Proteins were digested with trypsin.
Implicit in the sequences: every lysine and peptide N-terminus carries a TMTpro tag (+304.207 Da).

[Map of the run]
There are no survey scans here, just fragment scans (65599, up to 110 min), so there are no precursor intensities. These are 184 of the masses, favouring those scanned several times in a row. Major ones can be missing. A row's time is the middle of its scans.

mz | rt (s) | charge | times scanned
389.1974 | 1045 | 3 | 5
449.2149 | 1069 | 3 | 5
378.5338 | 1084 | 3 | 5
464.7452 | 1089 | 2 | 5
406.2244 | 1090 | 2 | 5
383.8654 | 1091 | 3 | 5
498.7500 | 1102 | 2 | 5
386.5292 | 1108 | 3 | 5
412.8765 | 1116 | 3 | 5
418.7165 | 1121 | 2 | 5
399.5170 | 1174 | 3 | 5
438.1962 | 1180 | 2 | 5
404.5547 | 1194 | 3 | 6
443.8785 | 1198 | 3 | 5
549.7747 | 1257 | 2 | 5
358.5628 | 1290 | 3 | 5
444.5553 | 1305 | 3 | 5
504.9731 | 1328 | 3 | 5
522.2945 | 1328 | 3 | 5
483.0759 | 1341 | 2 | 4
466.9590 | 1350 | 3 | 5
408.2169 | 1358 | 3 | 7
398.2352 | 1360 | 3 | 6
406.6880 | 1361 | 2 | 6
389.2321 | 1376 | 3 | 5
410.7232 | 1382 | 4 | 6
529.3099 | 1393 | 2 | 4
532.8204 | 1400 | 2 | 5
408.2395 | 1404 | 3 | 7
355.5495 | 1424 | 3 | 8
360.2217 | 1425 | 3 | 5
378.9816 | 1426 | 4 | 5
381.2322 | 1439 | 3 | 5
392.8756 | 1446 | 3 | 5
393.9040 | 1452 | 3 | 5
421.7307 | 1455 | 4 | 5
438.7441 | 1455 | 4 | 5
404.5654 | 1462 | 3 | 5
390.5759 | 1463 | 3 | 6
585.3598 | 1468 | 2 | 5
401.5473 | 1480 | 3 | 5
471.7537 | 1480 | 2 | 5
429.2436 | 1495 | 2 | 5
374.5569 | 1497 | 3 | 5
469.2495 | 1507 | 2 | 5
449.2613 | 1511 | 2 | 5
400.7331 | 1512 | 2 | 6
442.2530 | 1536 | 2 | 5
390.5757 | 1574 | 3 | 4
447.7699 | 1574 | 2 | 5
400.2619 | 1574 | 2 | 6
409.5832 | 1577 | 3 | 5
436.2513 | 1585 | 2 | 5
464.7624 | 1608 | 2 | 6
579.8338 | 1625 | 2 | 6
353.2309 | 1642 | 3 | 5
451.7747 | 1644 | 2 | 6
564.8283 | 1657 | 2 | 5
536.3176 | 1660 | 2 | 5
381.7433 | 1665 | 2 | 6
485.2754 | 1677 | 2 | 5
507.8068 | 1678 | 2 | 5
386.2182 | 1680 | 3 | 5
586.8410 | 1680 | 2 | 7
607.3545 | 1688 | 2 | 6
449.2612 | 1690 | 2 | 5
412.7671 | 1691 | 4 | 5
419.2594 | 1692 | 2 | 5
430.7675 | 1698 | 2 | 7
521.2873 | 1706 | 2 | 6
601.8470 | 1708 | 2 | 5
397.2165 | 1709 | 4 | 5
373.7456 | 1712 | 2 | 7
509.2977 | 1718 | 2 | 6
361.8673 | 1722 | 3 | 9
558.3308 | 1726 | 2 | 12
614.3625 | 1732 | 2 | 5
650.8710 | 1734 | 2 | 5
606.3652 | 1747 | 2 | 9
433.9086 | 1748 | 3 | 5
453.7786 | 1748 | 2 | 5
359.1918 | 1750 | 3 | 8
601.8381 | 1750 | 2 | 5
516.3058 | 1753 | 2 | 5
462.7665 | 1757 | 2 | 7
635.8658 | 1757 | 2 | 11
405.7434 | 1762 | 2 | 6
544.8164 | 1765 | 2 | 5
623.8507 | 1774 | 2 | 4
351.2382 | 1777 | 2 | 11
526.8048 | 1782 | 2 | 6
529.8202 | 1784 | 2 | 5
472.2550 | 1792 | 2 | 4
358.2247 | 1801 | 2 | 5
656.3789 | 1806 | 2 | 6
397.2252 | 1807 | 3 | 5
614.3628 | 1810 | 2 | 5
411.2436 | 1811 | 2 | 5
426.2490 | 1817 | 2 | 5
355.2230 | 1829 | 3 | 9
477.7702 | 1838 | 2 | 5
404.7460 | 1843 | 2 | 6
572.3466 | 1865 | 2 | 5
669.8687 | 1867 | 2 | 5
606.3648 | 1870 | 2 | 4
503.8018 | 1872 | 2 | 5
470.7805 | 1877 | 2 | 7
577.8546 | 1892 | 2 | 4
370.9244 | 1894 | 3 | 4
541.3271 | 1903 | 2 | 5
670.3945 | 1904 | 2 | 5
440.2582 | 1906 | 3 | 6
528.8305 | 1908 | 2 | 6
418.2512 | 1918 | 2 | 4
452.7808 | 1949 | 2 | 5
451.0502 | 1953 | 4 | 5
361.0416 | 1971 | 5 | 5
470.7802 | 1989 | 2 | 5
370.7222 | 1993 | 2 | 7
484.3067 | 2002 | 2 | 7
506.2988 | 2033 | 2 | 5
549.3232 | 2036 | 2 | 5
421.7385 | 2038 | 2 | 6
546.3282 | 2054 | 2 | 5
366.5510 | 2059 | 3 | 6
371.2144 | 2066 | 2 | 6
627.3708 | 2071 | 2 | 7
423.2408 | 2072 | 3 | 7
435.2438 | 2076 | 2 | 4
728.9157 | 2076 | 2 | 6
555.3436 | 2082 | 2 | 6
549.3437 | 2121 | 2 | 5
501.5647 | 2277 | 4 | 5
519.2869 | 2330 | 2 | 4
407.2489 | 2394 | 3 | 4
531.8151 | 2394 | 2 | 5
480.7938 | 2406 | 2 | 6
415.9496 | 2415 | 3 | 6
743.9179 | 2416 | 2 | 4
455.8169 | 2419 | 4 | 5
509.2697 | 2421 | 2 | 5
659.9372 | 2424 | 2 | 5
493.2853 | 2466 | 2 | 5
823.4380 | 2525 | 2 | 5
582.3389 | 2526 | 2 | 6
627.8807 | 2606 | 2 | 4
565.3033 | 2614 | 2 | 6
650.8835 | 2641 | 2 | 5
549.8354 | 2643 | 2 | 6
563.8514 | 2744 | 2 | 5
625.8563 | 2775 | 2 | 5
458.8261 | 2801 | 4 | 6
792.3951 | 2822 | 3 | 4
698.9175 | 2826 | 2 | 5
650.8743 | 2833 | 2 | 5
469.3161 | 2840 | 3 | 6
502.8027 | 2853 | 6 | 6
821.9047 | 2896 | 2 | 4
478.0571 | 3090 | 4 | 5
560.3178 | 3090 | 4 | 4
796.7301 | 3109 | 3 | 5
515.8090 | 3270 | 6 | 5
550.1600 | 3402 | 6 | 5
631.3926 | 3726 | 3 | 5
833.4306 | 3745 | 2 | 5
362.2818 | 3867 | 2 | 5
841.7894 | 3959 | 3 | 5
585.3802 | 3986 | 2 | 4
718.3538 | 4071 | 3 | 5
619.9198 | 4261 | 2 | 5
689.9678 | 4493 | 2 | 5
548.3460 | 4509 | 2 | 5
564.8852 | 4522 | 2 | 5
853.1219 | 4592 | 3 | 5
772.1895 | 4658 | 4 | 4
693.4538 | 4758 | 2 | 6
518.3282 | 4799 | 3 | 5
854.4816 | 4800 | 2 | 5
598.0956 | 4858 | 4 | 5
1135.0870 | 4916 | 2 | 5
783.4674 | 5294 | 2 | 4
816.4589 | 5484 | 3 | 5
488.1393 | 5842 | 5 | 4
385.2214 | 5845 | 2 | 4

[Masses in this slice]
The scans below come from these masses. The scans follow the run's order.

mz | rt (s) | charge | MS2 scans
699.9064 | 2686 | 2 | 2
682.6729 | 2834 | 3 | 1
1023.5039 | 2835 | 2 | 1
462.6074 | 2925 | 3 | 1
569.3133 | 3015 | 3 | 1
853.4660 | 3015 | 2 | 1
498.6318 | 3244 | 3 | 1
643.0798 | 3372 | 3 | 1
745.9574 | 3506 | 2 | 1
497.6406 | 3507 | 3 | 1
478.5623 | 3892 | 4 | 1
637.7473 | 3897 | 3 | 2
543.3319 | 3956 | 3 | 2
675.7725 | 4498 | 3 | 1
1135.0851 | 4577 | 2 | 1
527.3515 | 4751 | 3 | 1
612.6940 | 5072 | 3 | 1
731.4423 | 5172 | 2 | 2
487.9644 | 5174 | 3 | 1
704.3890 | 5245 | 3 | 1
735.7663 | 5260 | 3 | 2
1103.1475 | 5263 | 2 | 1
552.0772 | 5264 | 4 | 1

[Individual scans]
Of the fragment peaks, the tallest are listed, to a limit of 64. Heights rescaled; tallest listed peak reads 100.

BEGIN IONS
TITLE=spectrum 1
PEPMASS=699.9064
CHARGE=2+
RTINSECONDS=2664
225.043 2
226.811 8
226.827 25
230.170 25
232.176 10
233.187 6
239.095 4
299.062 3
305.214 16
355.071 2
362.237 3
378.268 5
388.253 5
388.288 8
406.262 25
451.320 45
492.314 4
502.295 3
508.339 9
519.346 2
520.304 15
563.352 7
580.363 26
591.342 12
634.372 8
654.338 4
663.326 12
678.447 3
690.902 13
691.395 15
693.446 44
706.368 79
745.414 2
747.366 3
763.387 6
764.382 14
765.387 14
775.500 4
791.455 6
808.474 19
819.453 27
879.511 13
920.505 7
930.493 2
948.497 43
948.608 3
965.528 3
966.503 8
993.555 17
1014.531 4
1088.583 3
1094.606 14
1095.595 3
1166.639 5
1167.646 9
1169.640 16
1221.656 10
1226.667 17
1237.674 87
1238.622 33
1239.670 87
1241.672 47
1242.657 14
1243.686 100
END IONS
Peak assignments:
451.320: y1 +K
580.363: y2 +E
693.446: y3 +L
808.474: y4 +D
879.511: y5 +A
993.555: y6 +N
406.262: b1 +T
520.304: b2 +N
591.342: b3 +A
706.368: b4 +D
819.453: b5 +L
948.497: b6 +E
502.295: b2-H2O
930.493: b6-H2O
378.268: a1
492.314: a2
563.352: a3
791.455: a5
920.505: a6
690.902: precursor-H2O++
691.395: precursor-NH3++
305.214: intact tag
Plausible peptides: {"TNADLEK": "high"}

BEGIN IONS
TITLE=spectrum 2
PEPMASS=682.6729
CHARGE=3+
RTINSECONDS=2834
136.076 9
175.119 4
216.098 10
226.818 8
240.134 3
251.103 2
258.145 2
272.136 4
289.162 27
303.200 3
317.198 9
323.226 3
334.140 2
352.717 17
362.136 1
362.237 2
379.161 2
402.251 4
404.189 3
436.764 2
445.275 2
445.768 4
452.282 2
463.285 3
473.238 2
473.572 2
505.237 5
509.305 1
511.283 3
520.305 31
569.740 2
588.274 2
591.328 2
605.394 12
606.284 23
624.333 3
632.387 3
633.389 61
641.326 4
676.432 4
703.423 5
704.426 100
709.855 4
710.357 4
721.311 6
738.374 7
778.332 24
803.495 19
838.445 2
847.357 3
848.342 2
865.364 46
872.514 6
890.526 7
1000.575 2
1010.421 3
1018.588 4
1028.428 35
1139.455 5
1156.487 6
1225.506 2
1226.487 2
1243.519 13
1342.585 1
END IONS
Peak assignments:
175.119: y1 +R
289.162: y2 +N
404.189: y3 +D
505.237: y4 +T
606.284: y5 +T
721.311: y6 +D
778.332: y7 +G
865.364: y8 +S
1028.428: y9 +Y
1156.487: y10 +Q
1243.519: y11 +S
1342.585: y12 +V
362.237: b1 +G
463.285: b2 +T
520.305: b3 +G
633.389: b4 +I
704.426: b5 +A
803.495: b6 +V
890.526: b7 +S
1018.588: b8 +Q
272.136: y2-NH3
588.274: y5-H2O
847.357: y8-H2O
848.342: y8-NH3
1010.421: y9-H2O
1139.455: y10-NH3
569.740: y10-H2O++
1225.506: y11-H2O
1226.487: y11-NH3
445.275: b2-H2O
872.514: b7-H2O
1000.575: b8-H2O
605.394: a4
676.432: a5
216.098: int(SQ)
240.134: int(AVS-H2O)
251.103: int(YS)
258.145: int(AVS)
379.161: int(SQY)
136.076: imm(Y)
Plausible peptides: {"GTGIAVSQYSGDTTDNR": "high"}

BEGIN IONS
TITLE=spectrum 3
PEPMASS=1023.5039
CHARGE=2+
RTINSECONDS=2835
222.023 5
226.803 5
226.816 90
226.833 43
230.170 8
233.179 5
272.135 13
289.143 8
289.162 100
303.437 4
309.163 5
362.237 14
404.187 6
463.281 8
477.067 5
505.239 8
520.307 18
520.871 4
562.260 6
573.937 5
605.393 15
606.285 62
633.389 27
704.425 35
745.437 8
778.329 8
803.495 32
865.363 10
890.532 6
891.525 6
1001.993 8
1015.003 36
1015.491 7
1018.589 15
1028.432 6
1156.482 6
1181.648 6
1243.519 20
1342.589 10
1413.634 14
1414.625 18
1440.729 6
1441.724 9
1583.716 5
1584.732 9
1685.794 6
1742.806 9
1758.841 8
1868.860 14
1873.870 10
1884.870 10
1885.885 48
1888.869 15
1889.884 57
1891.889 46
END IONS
Same neutral mass as scan 2, at another charge and at about the same time. Recurring here: scan 2's y4, y5, y7, y8, y9, y10, y11 and y12.
Peak assignments:
289.162: y2 +NR
404.187: y3 +D
505.239: y4 +T
606.285: y5 +T
778.329: y7 +GD
865.363: y8 +S
1028.432: y9 +Y
1156.482: y10 +Q
1243.519: y11 +S
1342.589: y12 +V
1413.634: y13 +A
1583.716: y15 +GI
362.237: b1 +G
463.281: b2 +T
520.307: b3 +G
633.389: b4 +I
704.425: b5 +A
803.495: b6 +V
890.532: b7 +S
1018.589: b8 +Q
1181.648: b9 +Y
1440.729: b12 +SGD
272.135: y2-NH3
605.393: a4
1015.003: precursor-NH3++
1441.724: b12 iso1
1584.732: y15 iso1
Plausible peptides: {"GTGIAVSQYSGDTTDNR": "high"}

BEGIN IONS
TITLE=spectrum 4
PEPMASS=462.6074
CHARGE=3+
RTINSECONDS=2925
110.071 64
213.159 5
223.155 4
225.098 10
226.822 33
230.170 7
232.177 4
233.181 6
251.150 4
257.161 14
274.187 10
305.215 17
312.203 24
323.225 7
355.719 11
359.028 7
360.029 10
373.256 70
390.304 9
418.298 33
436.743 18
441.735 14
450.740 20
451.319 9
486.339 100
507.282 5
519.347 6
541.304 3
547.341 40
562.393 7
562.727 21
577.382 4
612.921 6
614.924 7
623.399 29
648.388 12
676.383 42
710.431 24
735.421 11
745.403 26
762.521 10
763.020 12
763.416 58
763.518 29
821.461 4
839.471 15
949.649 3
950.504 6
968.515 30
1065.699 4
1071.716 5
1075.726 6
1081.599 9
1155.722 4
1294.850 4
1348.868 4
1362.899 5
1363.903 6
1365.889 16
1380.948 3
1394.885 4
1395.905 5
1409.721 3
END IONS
Peak assignments:
274.187: y2 +VR
373.256: y3 +V
486.339: y4 +I
623.399: y5 +H
312.203: y5++
710.431: y6 +S
355.719: y6++
839.471: y7 +E
968.515: y8 +E
418.298: b1 +L
547.341: b2 +E
676.383: b3 +E
763.416: b4 +S
450.740: b5++ +H
507.282: b6++ +I
257.161: y2-NH3
821.461: y7-H2O
950.504: y8-H2O
745.403: b4-H2O
441.735: b5-H2O++
390.304: a1
519.347: a2
648.388: a3
735.421: a4
213.159: int(IV)
223.155: int(HI-CO)
225.098: int(SH)
251.150: int(HI)
110.071: imm(H)
305.215: intact tag
Plausible peptides: {"LEESHIVVR": "high"}

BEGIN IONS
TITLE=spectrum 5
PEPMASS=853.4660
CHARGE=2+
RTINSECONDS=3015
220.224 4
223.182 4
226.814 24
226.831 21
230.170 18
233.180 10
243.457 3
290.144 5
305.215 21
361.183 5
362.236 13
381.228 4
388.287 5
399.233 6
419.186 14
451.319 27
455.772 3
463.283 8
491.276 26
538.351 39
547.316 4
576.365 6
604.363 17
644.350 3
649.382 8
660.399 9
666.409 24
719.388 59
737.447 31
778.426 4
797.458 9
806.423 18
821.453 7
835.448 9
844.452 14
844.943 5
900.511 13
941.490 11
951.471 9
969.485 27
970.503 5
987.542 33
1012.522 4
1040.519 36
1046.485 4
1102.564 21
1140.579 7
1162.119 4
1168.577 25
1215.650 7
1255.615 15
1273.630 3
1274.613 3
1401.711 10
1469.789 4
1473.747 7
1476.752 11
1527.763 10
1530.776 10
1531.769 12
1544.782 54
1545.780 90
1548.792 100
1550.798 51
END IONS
Peak assignments:
451.319: y1 +K
538.351: y2 +S
666.409: y3 +Q
737.447: y4 +A
900.511: y5 +Y
987.542: y6 +S
1102.564: y7 +D
1215.650: y8 +I
362.236: b1 +G
491.276: b2 +E
604.363: b3 +I
719.388: b4 +D
806.423: b5 +S
969.485: b6 +Y
1040.519: b7 +A
1168.577: b8 +Q
1255.615: b9 +S
649.382: y3-NH3
951.471: b6-H2O
463.283: a2
576.365: a3
778.426: a5
941.490: a6
1012.522: a7
1140.579: a8
305.215: intact tag
Plausible peptides: {"GEIDSYAQSK": "high"}

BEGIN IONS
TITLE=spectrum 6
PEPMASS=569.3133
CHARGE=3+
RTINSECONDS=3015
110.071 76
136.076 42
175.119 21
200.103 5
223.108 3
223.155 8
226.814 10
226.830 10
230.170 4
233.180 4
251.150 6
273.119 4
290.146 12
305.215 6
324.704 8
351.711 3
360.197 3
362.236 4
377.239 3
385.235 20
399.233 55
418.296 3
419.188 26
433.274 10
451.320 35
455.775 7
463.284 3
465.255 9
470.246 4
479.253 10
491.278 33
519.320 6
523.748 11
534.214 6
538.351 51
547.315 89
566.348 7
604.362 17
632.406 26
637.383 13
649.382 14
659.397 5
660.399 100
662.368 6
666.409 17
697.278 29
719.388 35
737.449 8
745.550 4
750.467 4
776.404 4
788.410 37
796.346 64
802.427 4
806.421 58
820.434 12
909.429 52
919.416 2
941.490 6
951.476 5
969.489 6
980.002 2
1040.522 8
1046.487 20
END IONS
The same neutral mass as scan 5, at another charge and at about the same time. Recurring here: scan 5's b4, b5, b6, b7, y1, y2, y3 and y4.
Peak assignments:
451.320: y1 +K
538.351: y2 +S
666.409: y3 +Q
737.449: y4 +A
362.236: b1 +G
491.278: b2 +E
604.362: b3 +I
719.388: b4 +D
806.421: b5 +S
969.489: b6 +Y
1040.522: b7 +A
649.382: y3-NH3
324.704: y3-H2O++
788.410: b5-H2O
951.476: b6-H2O
463.284: a2
941.490: a6
136.076: imm(Y)
305.215: intact tag
Plausible peptides: {"GEIDSYAQSK": "high"}
Probable second peptide in the scan: GANIHIVYDEDR/3 at m/z 569.30, with y1 175.119, y2 290.146, y3 419.188, b2 433.274, y4 534.214, b3 547.315, b4 660.399, y5 697.278, y6 796.346, y7 909.429, y8 1046.487

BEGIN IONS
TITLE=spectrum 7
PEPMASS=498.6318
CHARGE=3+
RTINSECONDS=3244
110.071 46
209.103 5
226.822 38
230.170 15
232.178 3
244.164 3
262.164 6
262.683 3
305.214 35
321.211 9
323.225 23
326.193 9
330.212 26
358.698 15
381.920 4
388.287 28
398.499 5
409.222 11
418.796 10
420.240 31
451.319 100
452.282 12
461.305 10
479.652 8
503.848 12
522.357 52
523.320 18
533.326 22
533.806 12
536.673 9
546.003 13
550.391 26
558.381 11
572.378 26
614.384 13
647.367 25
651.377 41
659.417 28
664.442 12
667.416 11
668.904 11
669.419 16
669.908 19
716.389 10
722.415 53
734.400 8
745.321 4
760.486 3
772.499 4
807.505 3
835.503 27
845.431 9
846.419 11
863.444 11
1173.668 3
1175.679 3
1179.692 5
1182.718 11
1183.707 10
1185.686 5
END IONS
Peak assignments: -
Plausible peptides: unknown

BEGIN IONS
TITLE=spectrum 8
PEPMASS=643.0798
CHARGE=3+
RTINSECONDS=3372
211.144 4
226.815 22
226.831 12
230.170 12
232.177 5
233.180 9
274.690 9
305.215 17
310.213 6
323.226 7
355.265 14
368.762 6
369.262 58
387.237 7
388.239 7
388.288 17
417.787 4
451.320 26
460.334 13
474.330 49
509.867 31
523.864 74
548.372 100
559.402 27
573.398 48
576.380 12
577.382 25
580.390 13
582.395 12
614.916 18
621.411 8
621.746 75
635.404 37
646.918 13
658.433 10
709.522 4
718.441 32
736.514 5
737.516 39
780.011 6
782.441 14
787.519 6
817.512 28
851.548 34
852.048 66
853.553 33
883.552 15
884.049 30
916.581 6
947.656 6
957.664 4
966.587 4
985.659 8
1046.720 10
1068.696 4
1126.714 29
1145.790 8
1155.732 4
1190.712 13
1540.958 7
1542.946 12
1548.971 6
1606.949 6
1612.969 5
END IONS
Peak assignments:
451.320: y1 +K
548.372: y2 +P
274.690: y2++
635.404: y3 +S
782.441: y4 +M[+15.9949]
1190.712: y8
737.516: b1 +K
369.262: b1++
417.787: b2++ +P
947.656: b3 +L
474.330: b3++
1046.720: b4 +V
523.864: b4++
1145.790: b5 +V
573.398: b5++
646.918: b6++ +M[+15.9949]
718.441: y4-CH4SO
817.512: y5-CH4SO
916.581: y6-CH4SO
1126.714: y8-CH4SO
709.522: a1
621.746: precursor-CH4SO+++
211.144: int(PL)
310.213: int(PLV)
305.215: intact tag
Plausible peptides: {"KPLVVM[+15.9949]SPK": "high"}

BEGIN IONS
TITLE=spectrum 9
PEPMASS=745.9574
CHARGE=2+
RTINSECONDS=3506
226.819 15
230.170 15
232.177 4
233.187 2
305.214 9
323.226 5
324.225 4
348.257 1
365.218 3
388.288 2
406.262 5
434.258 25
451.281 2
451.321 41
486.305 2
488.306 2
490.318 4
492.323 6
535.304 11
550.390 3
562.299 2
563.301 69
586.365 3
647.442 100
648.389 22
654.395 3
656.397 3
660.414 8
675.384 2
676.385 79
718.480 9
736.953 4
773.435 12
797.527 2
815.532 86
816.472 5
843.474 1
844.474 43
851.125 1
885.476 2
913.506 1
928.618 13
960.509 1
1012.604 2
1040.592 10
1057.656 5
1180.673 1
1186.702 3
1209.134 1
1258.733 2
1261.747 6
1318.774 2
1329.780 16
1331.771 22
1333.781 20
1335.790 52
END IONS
Peak assignments:
451.321: y1 +K
550.390: y2 +V
647.442: y3 +P
718.480: y4 +A
815.532: y5 +P
928.618: y6 +L
1057.656: y7 +E
434.258: b1 +E
563.301: b2 +E
676.385: b3 +L
773.435: b4 +P
844.474: b5 +A
1040.592: b7 +PV
406.262: a1
535.304: a2
648.389: a3
1012.604: a7
736.953: precursor-H2O++
365.218: int(PAPV)
305.214: intact tag
Plausible peptides: {"EELPAPVK": "high"}

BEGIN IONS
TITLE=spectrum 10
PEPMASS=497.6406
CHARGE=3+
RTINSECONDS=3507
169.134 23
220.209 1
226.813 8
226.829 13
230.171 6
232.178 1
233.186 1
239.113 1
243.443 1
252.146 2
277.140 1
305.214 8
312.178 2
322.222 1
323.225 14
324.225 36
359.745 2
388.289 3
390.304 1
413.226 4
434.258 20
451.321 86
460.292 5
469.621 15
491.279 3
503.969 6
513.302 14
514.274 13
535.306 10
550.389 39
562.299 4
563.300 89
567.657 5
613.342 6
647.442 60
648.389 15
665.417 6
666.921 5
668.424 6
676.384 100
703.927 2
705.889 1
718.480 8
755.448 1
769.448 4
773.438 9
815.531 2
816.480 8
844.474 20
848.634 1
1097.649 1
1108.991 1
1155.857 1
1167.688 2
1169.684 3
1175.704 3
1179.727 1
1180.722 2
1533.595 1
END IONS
The same neutral mass as scan 9, in a different charge state and at about the same time. The peaks in common include scan 9's b3, b4, b5, y1, y2, y3, y4 and y5.
Peak assignments:
451.321: y1 +K
550.389: y2 +V
647.442: y3 +P
324.225: y3++
718.480: y4 +A
359.745: y4++
815.531: y5 +P
434.258: b1 +E
563.300: b2 +E
676.384: b3 +L
773.438: b4 +P
844.474: b5 +A
535.306: a2
648.389: a3
816.480: a5
305.214: intact tag
Plausible peptides: {"EELPAPVK": "high"}

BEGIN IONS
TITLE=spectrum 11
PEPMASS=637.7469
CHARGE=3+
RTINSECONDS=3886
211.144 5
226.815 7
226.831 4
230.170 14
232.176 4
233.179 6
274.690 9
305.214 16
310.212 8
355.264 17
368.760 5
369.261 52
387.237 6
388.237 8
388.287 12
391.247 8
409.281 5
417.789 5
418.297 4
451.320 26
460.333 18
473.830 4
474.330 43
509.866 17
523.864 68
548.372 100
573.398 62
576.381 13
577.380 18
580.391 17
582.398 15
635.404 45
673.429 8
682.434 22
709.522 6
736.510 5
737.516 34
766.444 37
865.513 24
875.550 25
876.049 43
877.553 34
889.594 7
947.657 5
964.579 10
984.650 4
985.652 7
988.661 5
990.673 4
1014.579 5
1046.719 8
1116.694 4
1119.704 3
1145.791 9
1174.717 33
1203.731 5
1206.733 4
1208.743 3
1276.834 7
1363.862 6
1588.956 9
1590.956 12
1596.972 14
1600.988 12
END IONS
Relative to scan 8, the neutral mass is about 16.00 Da lighter. Recurring here: that scan's b4, b4++, b5, b5++, y1, y2, y2++ and y3. Shifted by that mass: scan 8's y4 to 766.444, y8 to 1174.717.
Peak assignments:
451.320: y1 +K
548.372: y2 +P
274.690: y2++
635.404: y3 +S
766.444: y4 +M
865.513: y5 +V
964.579: y6 +V
1174.717: y8 +PL
737.516: b1 +K
369.261: b1++
417.789: b2++ +P
947.657: b3 +L
474.330: b3++
1046.719: b4 +V
523.864: b4++
1145.791: b5 +V
573.398: b5++
1276.834: b6 +M
1363.862: b7 +S
682.434: b7++
673.429: b7-H2O++
709.522: a1
211.144: int(PL)
310.212: int(PLV)
409.281: int(PLVV)
305.214: intact tag
Plausible peptides: {"KPLVVMSPK": "high"}

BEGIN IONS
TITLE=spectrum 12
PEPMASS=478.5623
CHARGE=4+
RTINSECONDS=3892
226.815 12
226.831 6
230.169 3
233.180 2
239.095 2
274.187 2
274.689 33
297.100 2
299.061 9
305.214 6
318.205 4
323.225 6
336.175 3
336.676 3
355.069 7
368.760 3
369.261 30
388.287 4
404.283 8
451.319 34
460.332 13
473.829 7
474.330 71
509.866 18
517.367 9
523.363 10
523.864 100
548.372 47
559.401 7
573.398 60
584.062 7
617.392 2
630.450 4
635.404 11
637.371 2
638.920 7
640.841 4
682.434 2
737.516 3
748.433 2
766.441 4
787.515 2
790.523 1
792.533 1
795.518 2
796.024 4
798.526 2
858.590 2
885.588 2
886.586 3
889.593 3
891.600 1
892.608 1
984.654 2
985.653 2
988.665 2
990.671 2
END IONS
The same neutral mass as scan 11, in a different charge state and at about the same time. Shared peaks include that scan's b4++, b5++, b7++, y1, y2, y2++, y3 and y4.
Peak assignments:
451.319: y1 +K
548.372: y2 +P
274.689: y2++
635.404: y3 +S
318.205: y3++
766.441: y4 +M
737.516: b1 +K
369.261: b1++
474.330: b3++ +PL
523.864: b4++ +V
573.398: b5++ +V
638.920: b6++ +M
682.434: b7++ +S
617.392: y3-H2O
748.433: y4-H2O
305.214: intact tag
Plausible peptides: {"KPLVVMSPK": "high"}

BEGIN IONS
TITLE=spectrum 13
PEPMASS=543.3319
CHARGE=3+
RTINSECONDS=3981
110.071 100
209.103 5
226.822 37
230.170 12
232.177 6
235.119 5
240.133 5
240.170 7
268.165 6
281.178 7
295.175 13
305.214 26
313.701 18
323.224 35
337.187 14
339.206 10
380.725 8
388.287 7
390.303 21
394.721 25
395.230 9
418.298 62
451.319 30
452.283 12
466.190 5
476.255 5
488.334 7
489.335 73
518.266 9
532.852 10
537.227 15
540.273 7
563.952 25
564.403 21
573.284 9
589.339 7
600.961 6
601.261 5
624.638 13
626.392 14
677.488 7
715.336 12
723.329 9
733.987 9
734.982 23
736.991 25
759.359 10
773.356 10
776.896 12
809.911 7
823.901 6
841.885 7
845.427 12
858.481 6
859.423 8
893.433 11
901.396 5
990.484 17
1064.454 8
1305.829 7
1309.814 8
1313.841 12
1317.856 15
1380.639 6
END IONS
Peak assignments:
451.319: y1 +K
564.403: y2 +L
677.488: y3 +L
452.283: b1 +F
589.339: b2 +H
295.175: b2++
394.721: b4++ +AQ
476.255: b5++ +Y
110.071: imm(H)
305.214: intact tag
Plausible peptides: {"FHAQYLLK": "high"}

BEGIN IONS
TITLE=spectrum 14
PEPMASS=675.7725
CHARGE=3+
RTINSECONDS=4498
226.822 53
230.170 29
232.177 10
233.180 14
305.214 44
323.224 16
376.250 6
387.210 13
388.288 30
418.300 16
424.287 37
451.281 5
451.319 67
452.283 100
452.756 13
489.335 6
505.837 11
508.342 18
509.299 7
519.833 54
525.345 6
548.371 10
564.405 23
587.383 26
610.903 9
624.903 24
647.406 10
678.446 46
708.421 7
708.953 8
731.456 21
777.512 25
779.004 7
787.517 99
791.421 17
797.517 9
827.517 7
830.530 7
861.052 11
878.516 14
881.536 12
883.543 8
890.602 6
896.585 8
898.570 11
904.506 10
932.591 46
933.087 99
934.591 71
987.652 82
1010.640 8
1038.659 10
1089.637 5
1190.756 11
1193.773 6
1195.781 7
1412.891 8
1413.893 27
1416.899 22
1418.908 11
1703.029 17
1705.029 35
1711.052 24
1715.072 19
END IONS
Peak assignments:
451.319: y1 +K
564.405: y2 +L
678.446: y3 +N
777.512: y4 +V
890.602: y5 +L
987.652: y6 +P
787.517: y9++ +PGK
525.345: y9+++
452.283: b1 +F
1038.659: b4 +PGK
519.833: b4++
624.903: b6++ +PL
731.456: b8++ +VN
424.287: a1
587.383: int(PGK)
797.517: int(PGKPL)
896.585: int(PGKPLV)
305.214: intact tag
Plausible peptides: {"FPGKPLVNLK": "high"}

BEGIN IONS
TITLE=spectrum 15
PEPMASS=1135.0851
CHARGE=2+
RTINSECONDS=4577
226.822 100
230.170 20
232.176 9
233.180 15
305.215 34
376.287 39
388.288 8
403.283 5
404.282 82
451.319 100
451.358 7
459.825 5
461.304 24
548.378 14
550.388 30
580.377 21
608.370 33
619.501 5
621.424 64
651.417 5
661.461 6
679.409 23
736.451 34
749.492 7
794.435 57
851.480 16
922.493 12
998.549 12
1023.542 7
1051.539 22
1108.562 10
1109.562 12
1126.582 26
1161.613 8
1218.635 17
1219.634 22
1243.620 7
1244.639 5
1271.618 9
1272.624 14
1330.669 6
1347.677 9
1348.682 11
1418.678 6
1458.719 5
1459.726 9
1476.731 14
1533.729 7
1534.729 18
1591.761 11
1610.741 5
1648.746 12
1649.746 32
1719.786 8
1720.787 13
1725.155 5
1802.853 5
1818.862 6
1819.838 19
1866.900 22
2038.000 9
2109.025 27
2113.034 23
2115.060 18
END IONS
Peak assignments:
451.319: y1 +K
550.388: y2 +V
621.424: y3 +A
736.451: y4 +D
851.480: y5 +D
998.549: y6 +F
1161.613: y7 +Y
1218.635: y8 +G
1347.677: y9 +E
404.282: b1 +V
461.304: b2 +G
608.370: b3 +F
679.409: b4 +A
794.435: b5 +D
922.493: b6 +Q
1051.539: b7 +E
1108.562: b8 +G
1271.618: b9 +Y
1418.678: b10 +F
1533.729: b11 +D
1648.746: b12 +D
1719.786: b13 +A
1818.862: b14 +V
1458.719: y10-NH3
376.287: a1
580.377: a3
651.417: a4
1023.542: a7
1243.620: a9
1126.582: precursor-NH3++
305.215: intact tag
1109.562: b8 iso1
1219.634: y8 iso1
1348.682: y9 iso1
1459.726: y10-NH3 iso1
1720.787: b13 iso1
Plausible peptides: {"VGFADQEGYFDDAVK": "high"}

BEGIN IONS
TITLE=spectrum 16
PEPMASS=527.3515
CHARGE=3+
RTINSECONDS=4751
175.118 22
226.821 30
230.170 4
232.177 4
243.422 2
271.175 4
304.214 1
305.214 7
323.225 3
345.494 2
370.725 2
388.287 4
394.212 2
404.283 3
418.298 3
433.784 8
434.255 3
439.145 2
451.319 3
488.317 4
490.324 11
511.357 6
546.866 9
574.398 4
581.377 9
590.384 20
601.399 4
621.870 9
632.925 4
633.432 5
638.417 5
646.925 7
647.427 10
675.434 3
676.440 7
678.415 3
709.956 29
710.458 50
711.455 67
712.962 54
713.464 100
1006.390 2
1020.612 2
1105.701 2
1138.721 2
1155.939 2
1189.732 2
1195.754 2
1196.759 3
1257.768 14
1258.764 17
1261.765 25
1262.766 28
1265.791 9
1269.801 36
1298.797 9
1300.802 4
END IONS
Peak assignments:
175.118: y1 +R
488.317: y4 +SLL
601.399: y5 +L
434.255: b1 +E
433.784: b2++ +K
490.324: b3++ +L
546.866: b4++ +L
590.384: b5++ +S
646.925: b6++ +L
271.175: y2-NH3
581.377: b5-H2O++
638.417: b6-NH3++
305.214: intact tag
647.427: b6++ iso1
Plausible peptides: {"EKLLSLLR": "high"}

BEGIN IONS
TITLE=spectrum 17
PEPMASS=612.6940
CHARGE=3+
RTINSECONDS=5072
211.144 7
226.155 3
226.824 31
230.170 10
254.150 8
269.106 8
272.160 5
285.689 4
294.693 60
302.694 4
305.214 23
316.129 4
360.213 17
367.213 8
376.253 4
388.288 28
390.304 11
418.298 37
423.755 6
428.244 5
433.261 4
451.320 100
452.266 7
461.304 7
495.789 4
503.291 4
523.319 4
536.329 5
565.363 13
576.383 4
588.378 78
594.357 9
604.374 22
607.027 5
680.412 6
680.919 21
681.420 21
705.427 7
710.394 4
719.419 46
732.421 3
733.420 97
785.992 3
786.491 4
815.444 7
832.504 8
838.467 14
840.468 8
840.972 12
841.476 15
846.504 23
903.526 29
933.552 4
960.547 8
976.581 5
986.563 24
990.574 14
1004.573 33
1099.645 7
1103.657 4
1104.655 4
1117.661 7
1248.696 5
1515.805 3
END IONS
Peak assignments:
451.320: y1 +K
588.378: y2 +H
294.693: y2++
719.419: y3 +M
360.213: y3++
832.504: y4 +I
933.552: y5 +T
990.574: y6 +G
495.789: y6++
1103.657: y7 +I
418.298: b1 +L
604.374: b2 +W
733.420: b3 +E
846.504: b4 +I
903.526: b5 +G
1004.573: b6 +T
1117.661: b7 +I
1248.696: b8 +M
986.563: b6-H2O
1099.645: b7-H2O
390.304: a1
576.383: a2
705.427: a3
976.581: a6
254.150: int(IGT-H2O)
269.106: int(MH)
272.160: int(IGT)
316.129: int(WE)
305.214: intact tag
1104.655: y7 iso1
Plausible peptides: {"LWEIGTIMHK": "high"}

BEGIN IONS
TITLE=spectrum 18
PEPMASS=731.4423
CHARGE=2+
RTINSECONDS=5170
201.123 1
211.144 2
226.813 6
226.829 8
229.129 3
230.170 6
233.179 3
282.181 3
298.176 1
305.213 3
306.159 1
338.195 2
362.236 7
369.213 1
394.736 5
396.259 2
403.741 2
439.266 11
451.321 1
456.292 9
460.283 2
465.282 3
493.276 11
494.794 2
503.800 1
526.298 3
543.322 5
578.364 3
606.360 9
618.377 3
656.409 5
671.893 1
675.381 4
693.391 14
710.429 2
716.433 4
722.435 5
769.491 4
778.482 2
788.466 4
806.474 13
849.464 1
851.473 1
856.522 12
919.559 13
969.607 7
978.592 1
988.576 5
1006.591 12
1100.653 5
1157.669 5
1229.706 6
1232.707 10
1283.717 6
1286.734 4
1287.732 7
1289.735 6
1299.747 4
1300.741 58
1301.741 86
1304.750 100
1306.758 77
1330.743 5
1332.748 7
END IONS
Peak assignments:
456.292: y4
543.322: y5 +S
656.409: y6 +L
769.491: y7 +I
856.522: y8 +S
969.607: y9 +I
1100.653: y10 +M
362.236: b1 +G
493.276: b2 +M
606.360: b3 +I
693.391: b4 +S
806.474: b5 +I
919.559: b6 +L
1006.591: b7 +S
229.129: y2-NH3
439.266: y4-NH3
526.298: y5-NH3
675.381: b4-H2O
788.466: b5-H2O
988.576: b7-H2O
465.282: a2
578.364: a3
778.482: a5
978.592: a7
722.435: precursor-H2O++
282.181: int(PLA)
298.176: int(LSP)
369.213: int(SPLA)
305.213: intact tag
Plausible peptides: {"GMISILSPLAR": "high"}

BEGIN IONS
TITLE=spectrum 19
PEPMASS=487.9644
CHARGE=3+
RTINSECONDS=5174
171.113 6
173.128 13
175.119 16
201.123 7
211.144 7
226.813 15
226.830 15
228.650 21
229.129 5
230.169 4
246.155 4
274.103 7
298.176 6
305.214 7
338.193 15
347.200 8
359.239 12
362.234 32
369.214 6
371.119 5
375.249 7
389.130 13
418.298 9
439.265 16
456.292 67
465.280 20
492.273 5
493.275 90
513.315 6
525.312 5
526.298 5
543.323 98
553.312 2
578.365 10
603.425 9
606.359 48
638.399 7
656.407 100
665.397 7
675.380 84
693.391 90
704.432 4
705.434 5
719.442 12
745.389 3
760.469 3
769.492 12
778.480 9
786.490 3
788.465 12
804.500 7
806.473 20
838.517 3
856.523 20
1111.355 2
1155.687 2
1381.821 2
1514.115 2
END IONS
Same neutral mass as scan 18, at another charge and at about the same time. The peaks in common include scan 18's b3, b4, b5, y4, y5, y6, y7 and y8.
Peak assignments:
175.119: y1 +R
246.155: y2 +A
359.239: y3 +L
456.292: y4 +P
228.650: y4++
543.323: y5 +S
656.407: y6 +L
769.492: y7 +I
856.523: y8 +S
362.234: b1 +G
493.275: b2 +M
606.359: b3 +I
693.391: b4 +S
806.473: b5 +I
229.129: y2-NH3
439.265: y4-NH3
525.312: y5-H2O
526.298: y5-NH3
638.399: y6-H2O
838.517: y8-H2O
675.380: b4-H2O
788.465: b5-H2O
465.280: a2
578.365: a3
665.397: a4
778.480: a5
173.128: int(IS-CO)
201.123: int(IS)
211.144: int(PL)
298.176: int(LSP)
369.214: int(SPLA)
305.214: intact tag
Plausible peptides: {"GMISILSPLAR": "high"}

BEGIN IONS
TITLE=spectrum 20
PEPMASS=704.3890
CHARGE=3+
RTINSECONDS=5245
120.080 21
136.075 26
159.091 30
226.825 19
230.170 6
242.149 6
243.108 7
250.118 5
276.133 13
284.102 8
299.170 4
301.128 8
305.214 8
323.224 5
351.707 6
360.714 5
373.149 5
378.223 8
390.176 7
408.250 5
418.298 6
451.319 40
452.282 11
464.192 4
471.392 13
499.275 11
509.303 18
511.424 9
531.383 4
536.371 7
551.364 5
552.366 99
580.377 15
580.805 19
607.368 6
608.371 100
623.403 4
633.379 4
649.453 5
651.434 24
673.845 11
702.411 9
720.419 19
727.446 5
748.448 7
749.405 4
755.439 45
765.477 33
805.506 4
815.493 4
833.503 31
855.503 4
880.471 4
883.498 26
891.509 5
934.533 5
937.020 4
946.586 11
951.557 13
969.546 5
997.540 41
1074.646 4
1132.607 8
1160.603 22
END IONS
Peak assignments:
451.319: y1 +K
552.366: y2 +T
651.434: y3 +V
765.477: y4 +N
951.557: y5 +W
452.282: b1 +F
509.303: b2 +G
608.371: b3 +V
755.439: b4 +F
883.498: b5 +Q
997.540: b6 +N
1160.603: b7 +Y
748.448: y4-NH3
934.533: y5-NH3
580.377: a3
727.446: a4
855.503: a5
969.546: a6
1132.607: a7
243.108: int(QN)
276.133: int(FQ)
301.128: int(WN)
390.176: int(FQN)
464.192: int(NYW)
120.080: imm(F)
136.075: imm(Y)
159.091: imm(W)
305.214: intact tag
Plausible peptides: {"FGVFQNYWNVTK": "high"}

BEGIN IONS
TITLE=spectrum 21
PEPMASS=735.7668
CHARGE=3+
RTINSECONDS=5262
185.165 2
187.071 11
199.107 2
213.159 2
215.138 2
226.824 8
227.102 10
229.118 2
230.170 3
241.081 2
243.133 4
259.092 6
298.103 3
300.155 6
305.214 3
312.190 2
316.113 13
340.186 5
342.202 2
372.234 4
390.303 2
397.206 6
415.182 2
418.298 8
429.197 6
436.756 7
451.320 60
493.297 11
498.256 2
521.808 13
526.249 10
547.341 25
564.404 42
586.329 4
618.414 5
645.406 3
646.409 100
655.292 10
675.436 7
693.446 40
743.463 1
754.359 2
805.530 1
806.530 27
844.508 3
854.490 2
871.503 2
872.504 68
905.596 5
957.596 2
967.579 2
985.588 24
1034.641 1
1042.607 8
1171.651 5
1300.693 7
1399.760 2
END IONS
Peak assignments:
451.320: y1 +K
564.404: y2 +I
693.446: y3 +E
806.530: y4 +I
905.596: y5 +V
1034.641: y6 +E
418.298: b1 +I
547.341: b2 +E
646.409: b3 +V
743.463: b4 +P
872.504: b5 +E
985.588: b6 +I
1042.607: b7 +G
1171.651: b8 +E
1300.693: b9 +E
1399.760: b10 +V
675.436: y3-H2O
854.490: b5-H2O
967.579: b6-H2O
390.303: a1
618.414: a3
844.508: a5
957.596: a6
185.165: int(VI-CO)
187.071: int(GE)
199.107: int(PE-CO)
213.159: int(VI)
215.138: int(EI-CO)
227.102: int(PE)
229.118: int(EV)
241.081: int(EE-H2O)
243.133: int(EI)
259.092: int(EE)
298.103: int(GEE-H2O)
300.155: int(EIG)
316.113: int(GEE)
340.186: int(PEI)
342.202: int(EVI)
397.206: int(PEIG)
415.182: int(GEEV)
429.197: int(EIGE)
526.249: int(PEIGE)
655.292: int(PEIGEE)
305.214: intact tag
Plausible peptides: {"IEVPEIGEEVIEIK": "high"}

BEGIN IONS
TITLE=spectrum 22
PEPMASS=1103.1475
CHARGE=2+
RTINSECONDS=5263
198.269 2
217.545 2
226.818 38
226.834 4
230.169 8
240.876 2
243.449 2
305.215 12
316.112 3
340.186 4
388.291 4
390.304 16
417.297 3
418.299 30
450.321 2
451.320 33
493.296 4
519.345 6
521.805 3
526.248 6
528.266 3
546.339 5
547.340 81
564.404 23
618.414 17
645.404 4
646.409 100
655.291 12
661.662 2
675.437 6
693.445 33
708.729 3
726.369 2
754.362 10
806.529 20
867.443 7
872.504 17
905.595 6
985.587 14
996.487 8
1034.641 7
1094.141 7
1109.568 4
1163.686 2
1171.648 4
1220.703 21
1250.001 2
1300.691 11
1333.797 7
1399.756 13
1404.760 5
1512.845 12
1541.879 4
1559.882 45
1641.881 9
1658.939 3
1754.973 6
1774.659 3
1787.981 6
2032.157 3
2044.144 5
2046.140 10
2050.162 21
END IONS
Same neutral mass as scan 21, at another charge and at about the same time. Recurring here: that scan's b9, b10, y1, y2, y3, y4, y5 and y6.
Peak assignments:
451.320: y1 +K
564.404: y2 +I
693.445: y3 +E
806.529: y4 +I
905.595: y5 +V
1034.641: y6 +E
1163.686: y7 +E
1220.703: y8 +G
1333.797: y9 +I
1559.882: y11 +PE
1658.939: y12 +V
1787.981: y13 +E
418.299: b1 +I
547.340: b2 +E
646.409: b3 +V
872.504: b5 +PE
985.587: b6 +I
1171.648: b8 +GE
1300.691: b9 +E
1399.756: b10 +V
1512.845: b11 +I
1641.881: b12 +E
1754.973: b13 +I
675.437: y3-H2O
1541.879: y11-H2O
390.304: a1
519.345: a2
618.414: a3
1094.141: precursor-H2O++
316.112: int(GEE)
340.186: int(PEI)
526.248: int(PEIGE)
655.291: int(PEIGEE)
305.215: intact tag
Plausible peptides: {"IEVPEIGEEVIEIK": "high"}

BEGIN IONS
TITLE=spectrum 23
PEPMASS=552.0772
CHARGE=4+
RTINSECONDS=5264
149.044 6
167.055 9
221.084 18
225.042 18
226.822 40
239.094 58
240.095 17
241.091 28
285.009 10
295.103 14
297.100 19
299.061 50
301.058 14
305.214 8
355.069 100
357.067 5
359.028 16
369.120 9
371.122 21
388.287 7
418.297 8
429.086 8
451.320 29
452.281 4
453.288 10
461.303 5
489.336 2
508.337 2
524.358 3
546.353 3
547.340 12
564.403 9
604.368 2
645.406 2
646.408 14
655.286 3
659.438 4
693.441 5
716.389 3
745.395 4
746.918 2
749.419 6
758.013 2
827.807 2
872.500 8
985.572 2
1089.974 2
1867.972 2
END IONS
The same neutral mass as scan 22, in a different charge state and at about the same time. The peaks in common include scan 22's b1, b2, b3, b5, b6, y1, y2 and y3.
Peak assignments:
451.320: y1 +K
564.403: y2 +I
693.441: y3 +E
418.297: b1 +I
547.340: b2 +E
646.408: b3 +V
872.500: b5 +PE
985.572: b6 +I
305.214: intact tag
Plausible peptides: {"IEVPEIGEEVIEIK": "fairly high"}

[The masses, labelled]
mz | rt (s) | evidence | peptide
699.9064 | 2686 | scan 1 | TNADLEK
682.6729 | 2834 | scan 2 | GTGIAVSQYSGDTTDNR
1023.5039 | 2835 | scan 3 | GTGIAVSQYSGDTTDNR
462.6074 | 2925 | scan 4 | LEESHIVVR
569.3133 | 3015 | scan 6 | GEIDSYAQSK
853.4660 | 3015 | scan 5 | GEIDSYAQSK
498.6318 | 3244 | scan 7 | no label
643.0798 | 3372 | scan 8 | KPLVVM[+15.9949]SPK
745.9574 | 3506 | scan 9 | EELPAPVK
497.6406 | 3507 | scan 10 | EELPAPVK
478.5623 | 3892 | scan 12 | KPLVVMSPK
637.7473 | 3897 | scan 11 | KPLVVMSPK
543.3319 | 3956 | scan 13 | FHAQYLLK
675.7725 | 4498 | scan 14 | FPGKPLVNLK
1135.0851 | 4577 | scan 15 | VGFADQEGYFDDAVK
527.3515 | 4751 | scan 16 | EKLLSLLR
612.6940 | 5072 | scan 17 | LWEIGTIMHK
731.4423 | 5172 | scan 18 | GMISILSPLAR
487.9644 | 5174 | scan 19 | GMISILSPLAR
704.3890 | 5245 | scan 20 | FGVFQNYWNVTK
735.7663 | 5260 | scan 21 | IEVPEIGEEVIEIK
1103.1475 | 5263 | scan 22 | IEVPEIGEEVIEIK
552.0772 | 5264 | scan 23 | IEVPEIGEEVIEIK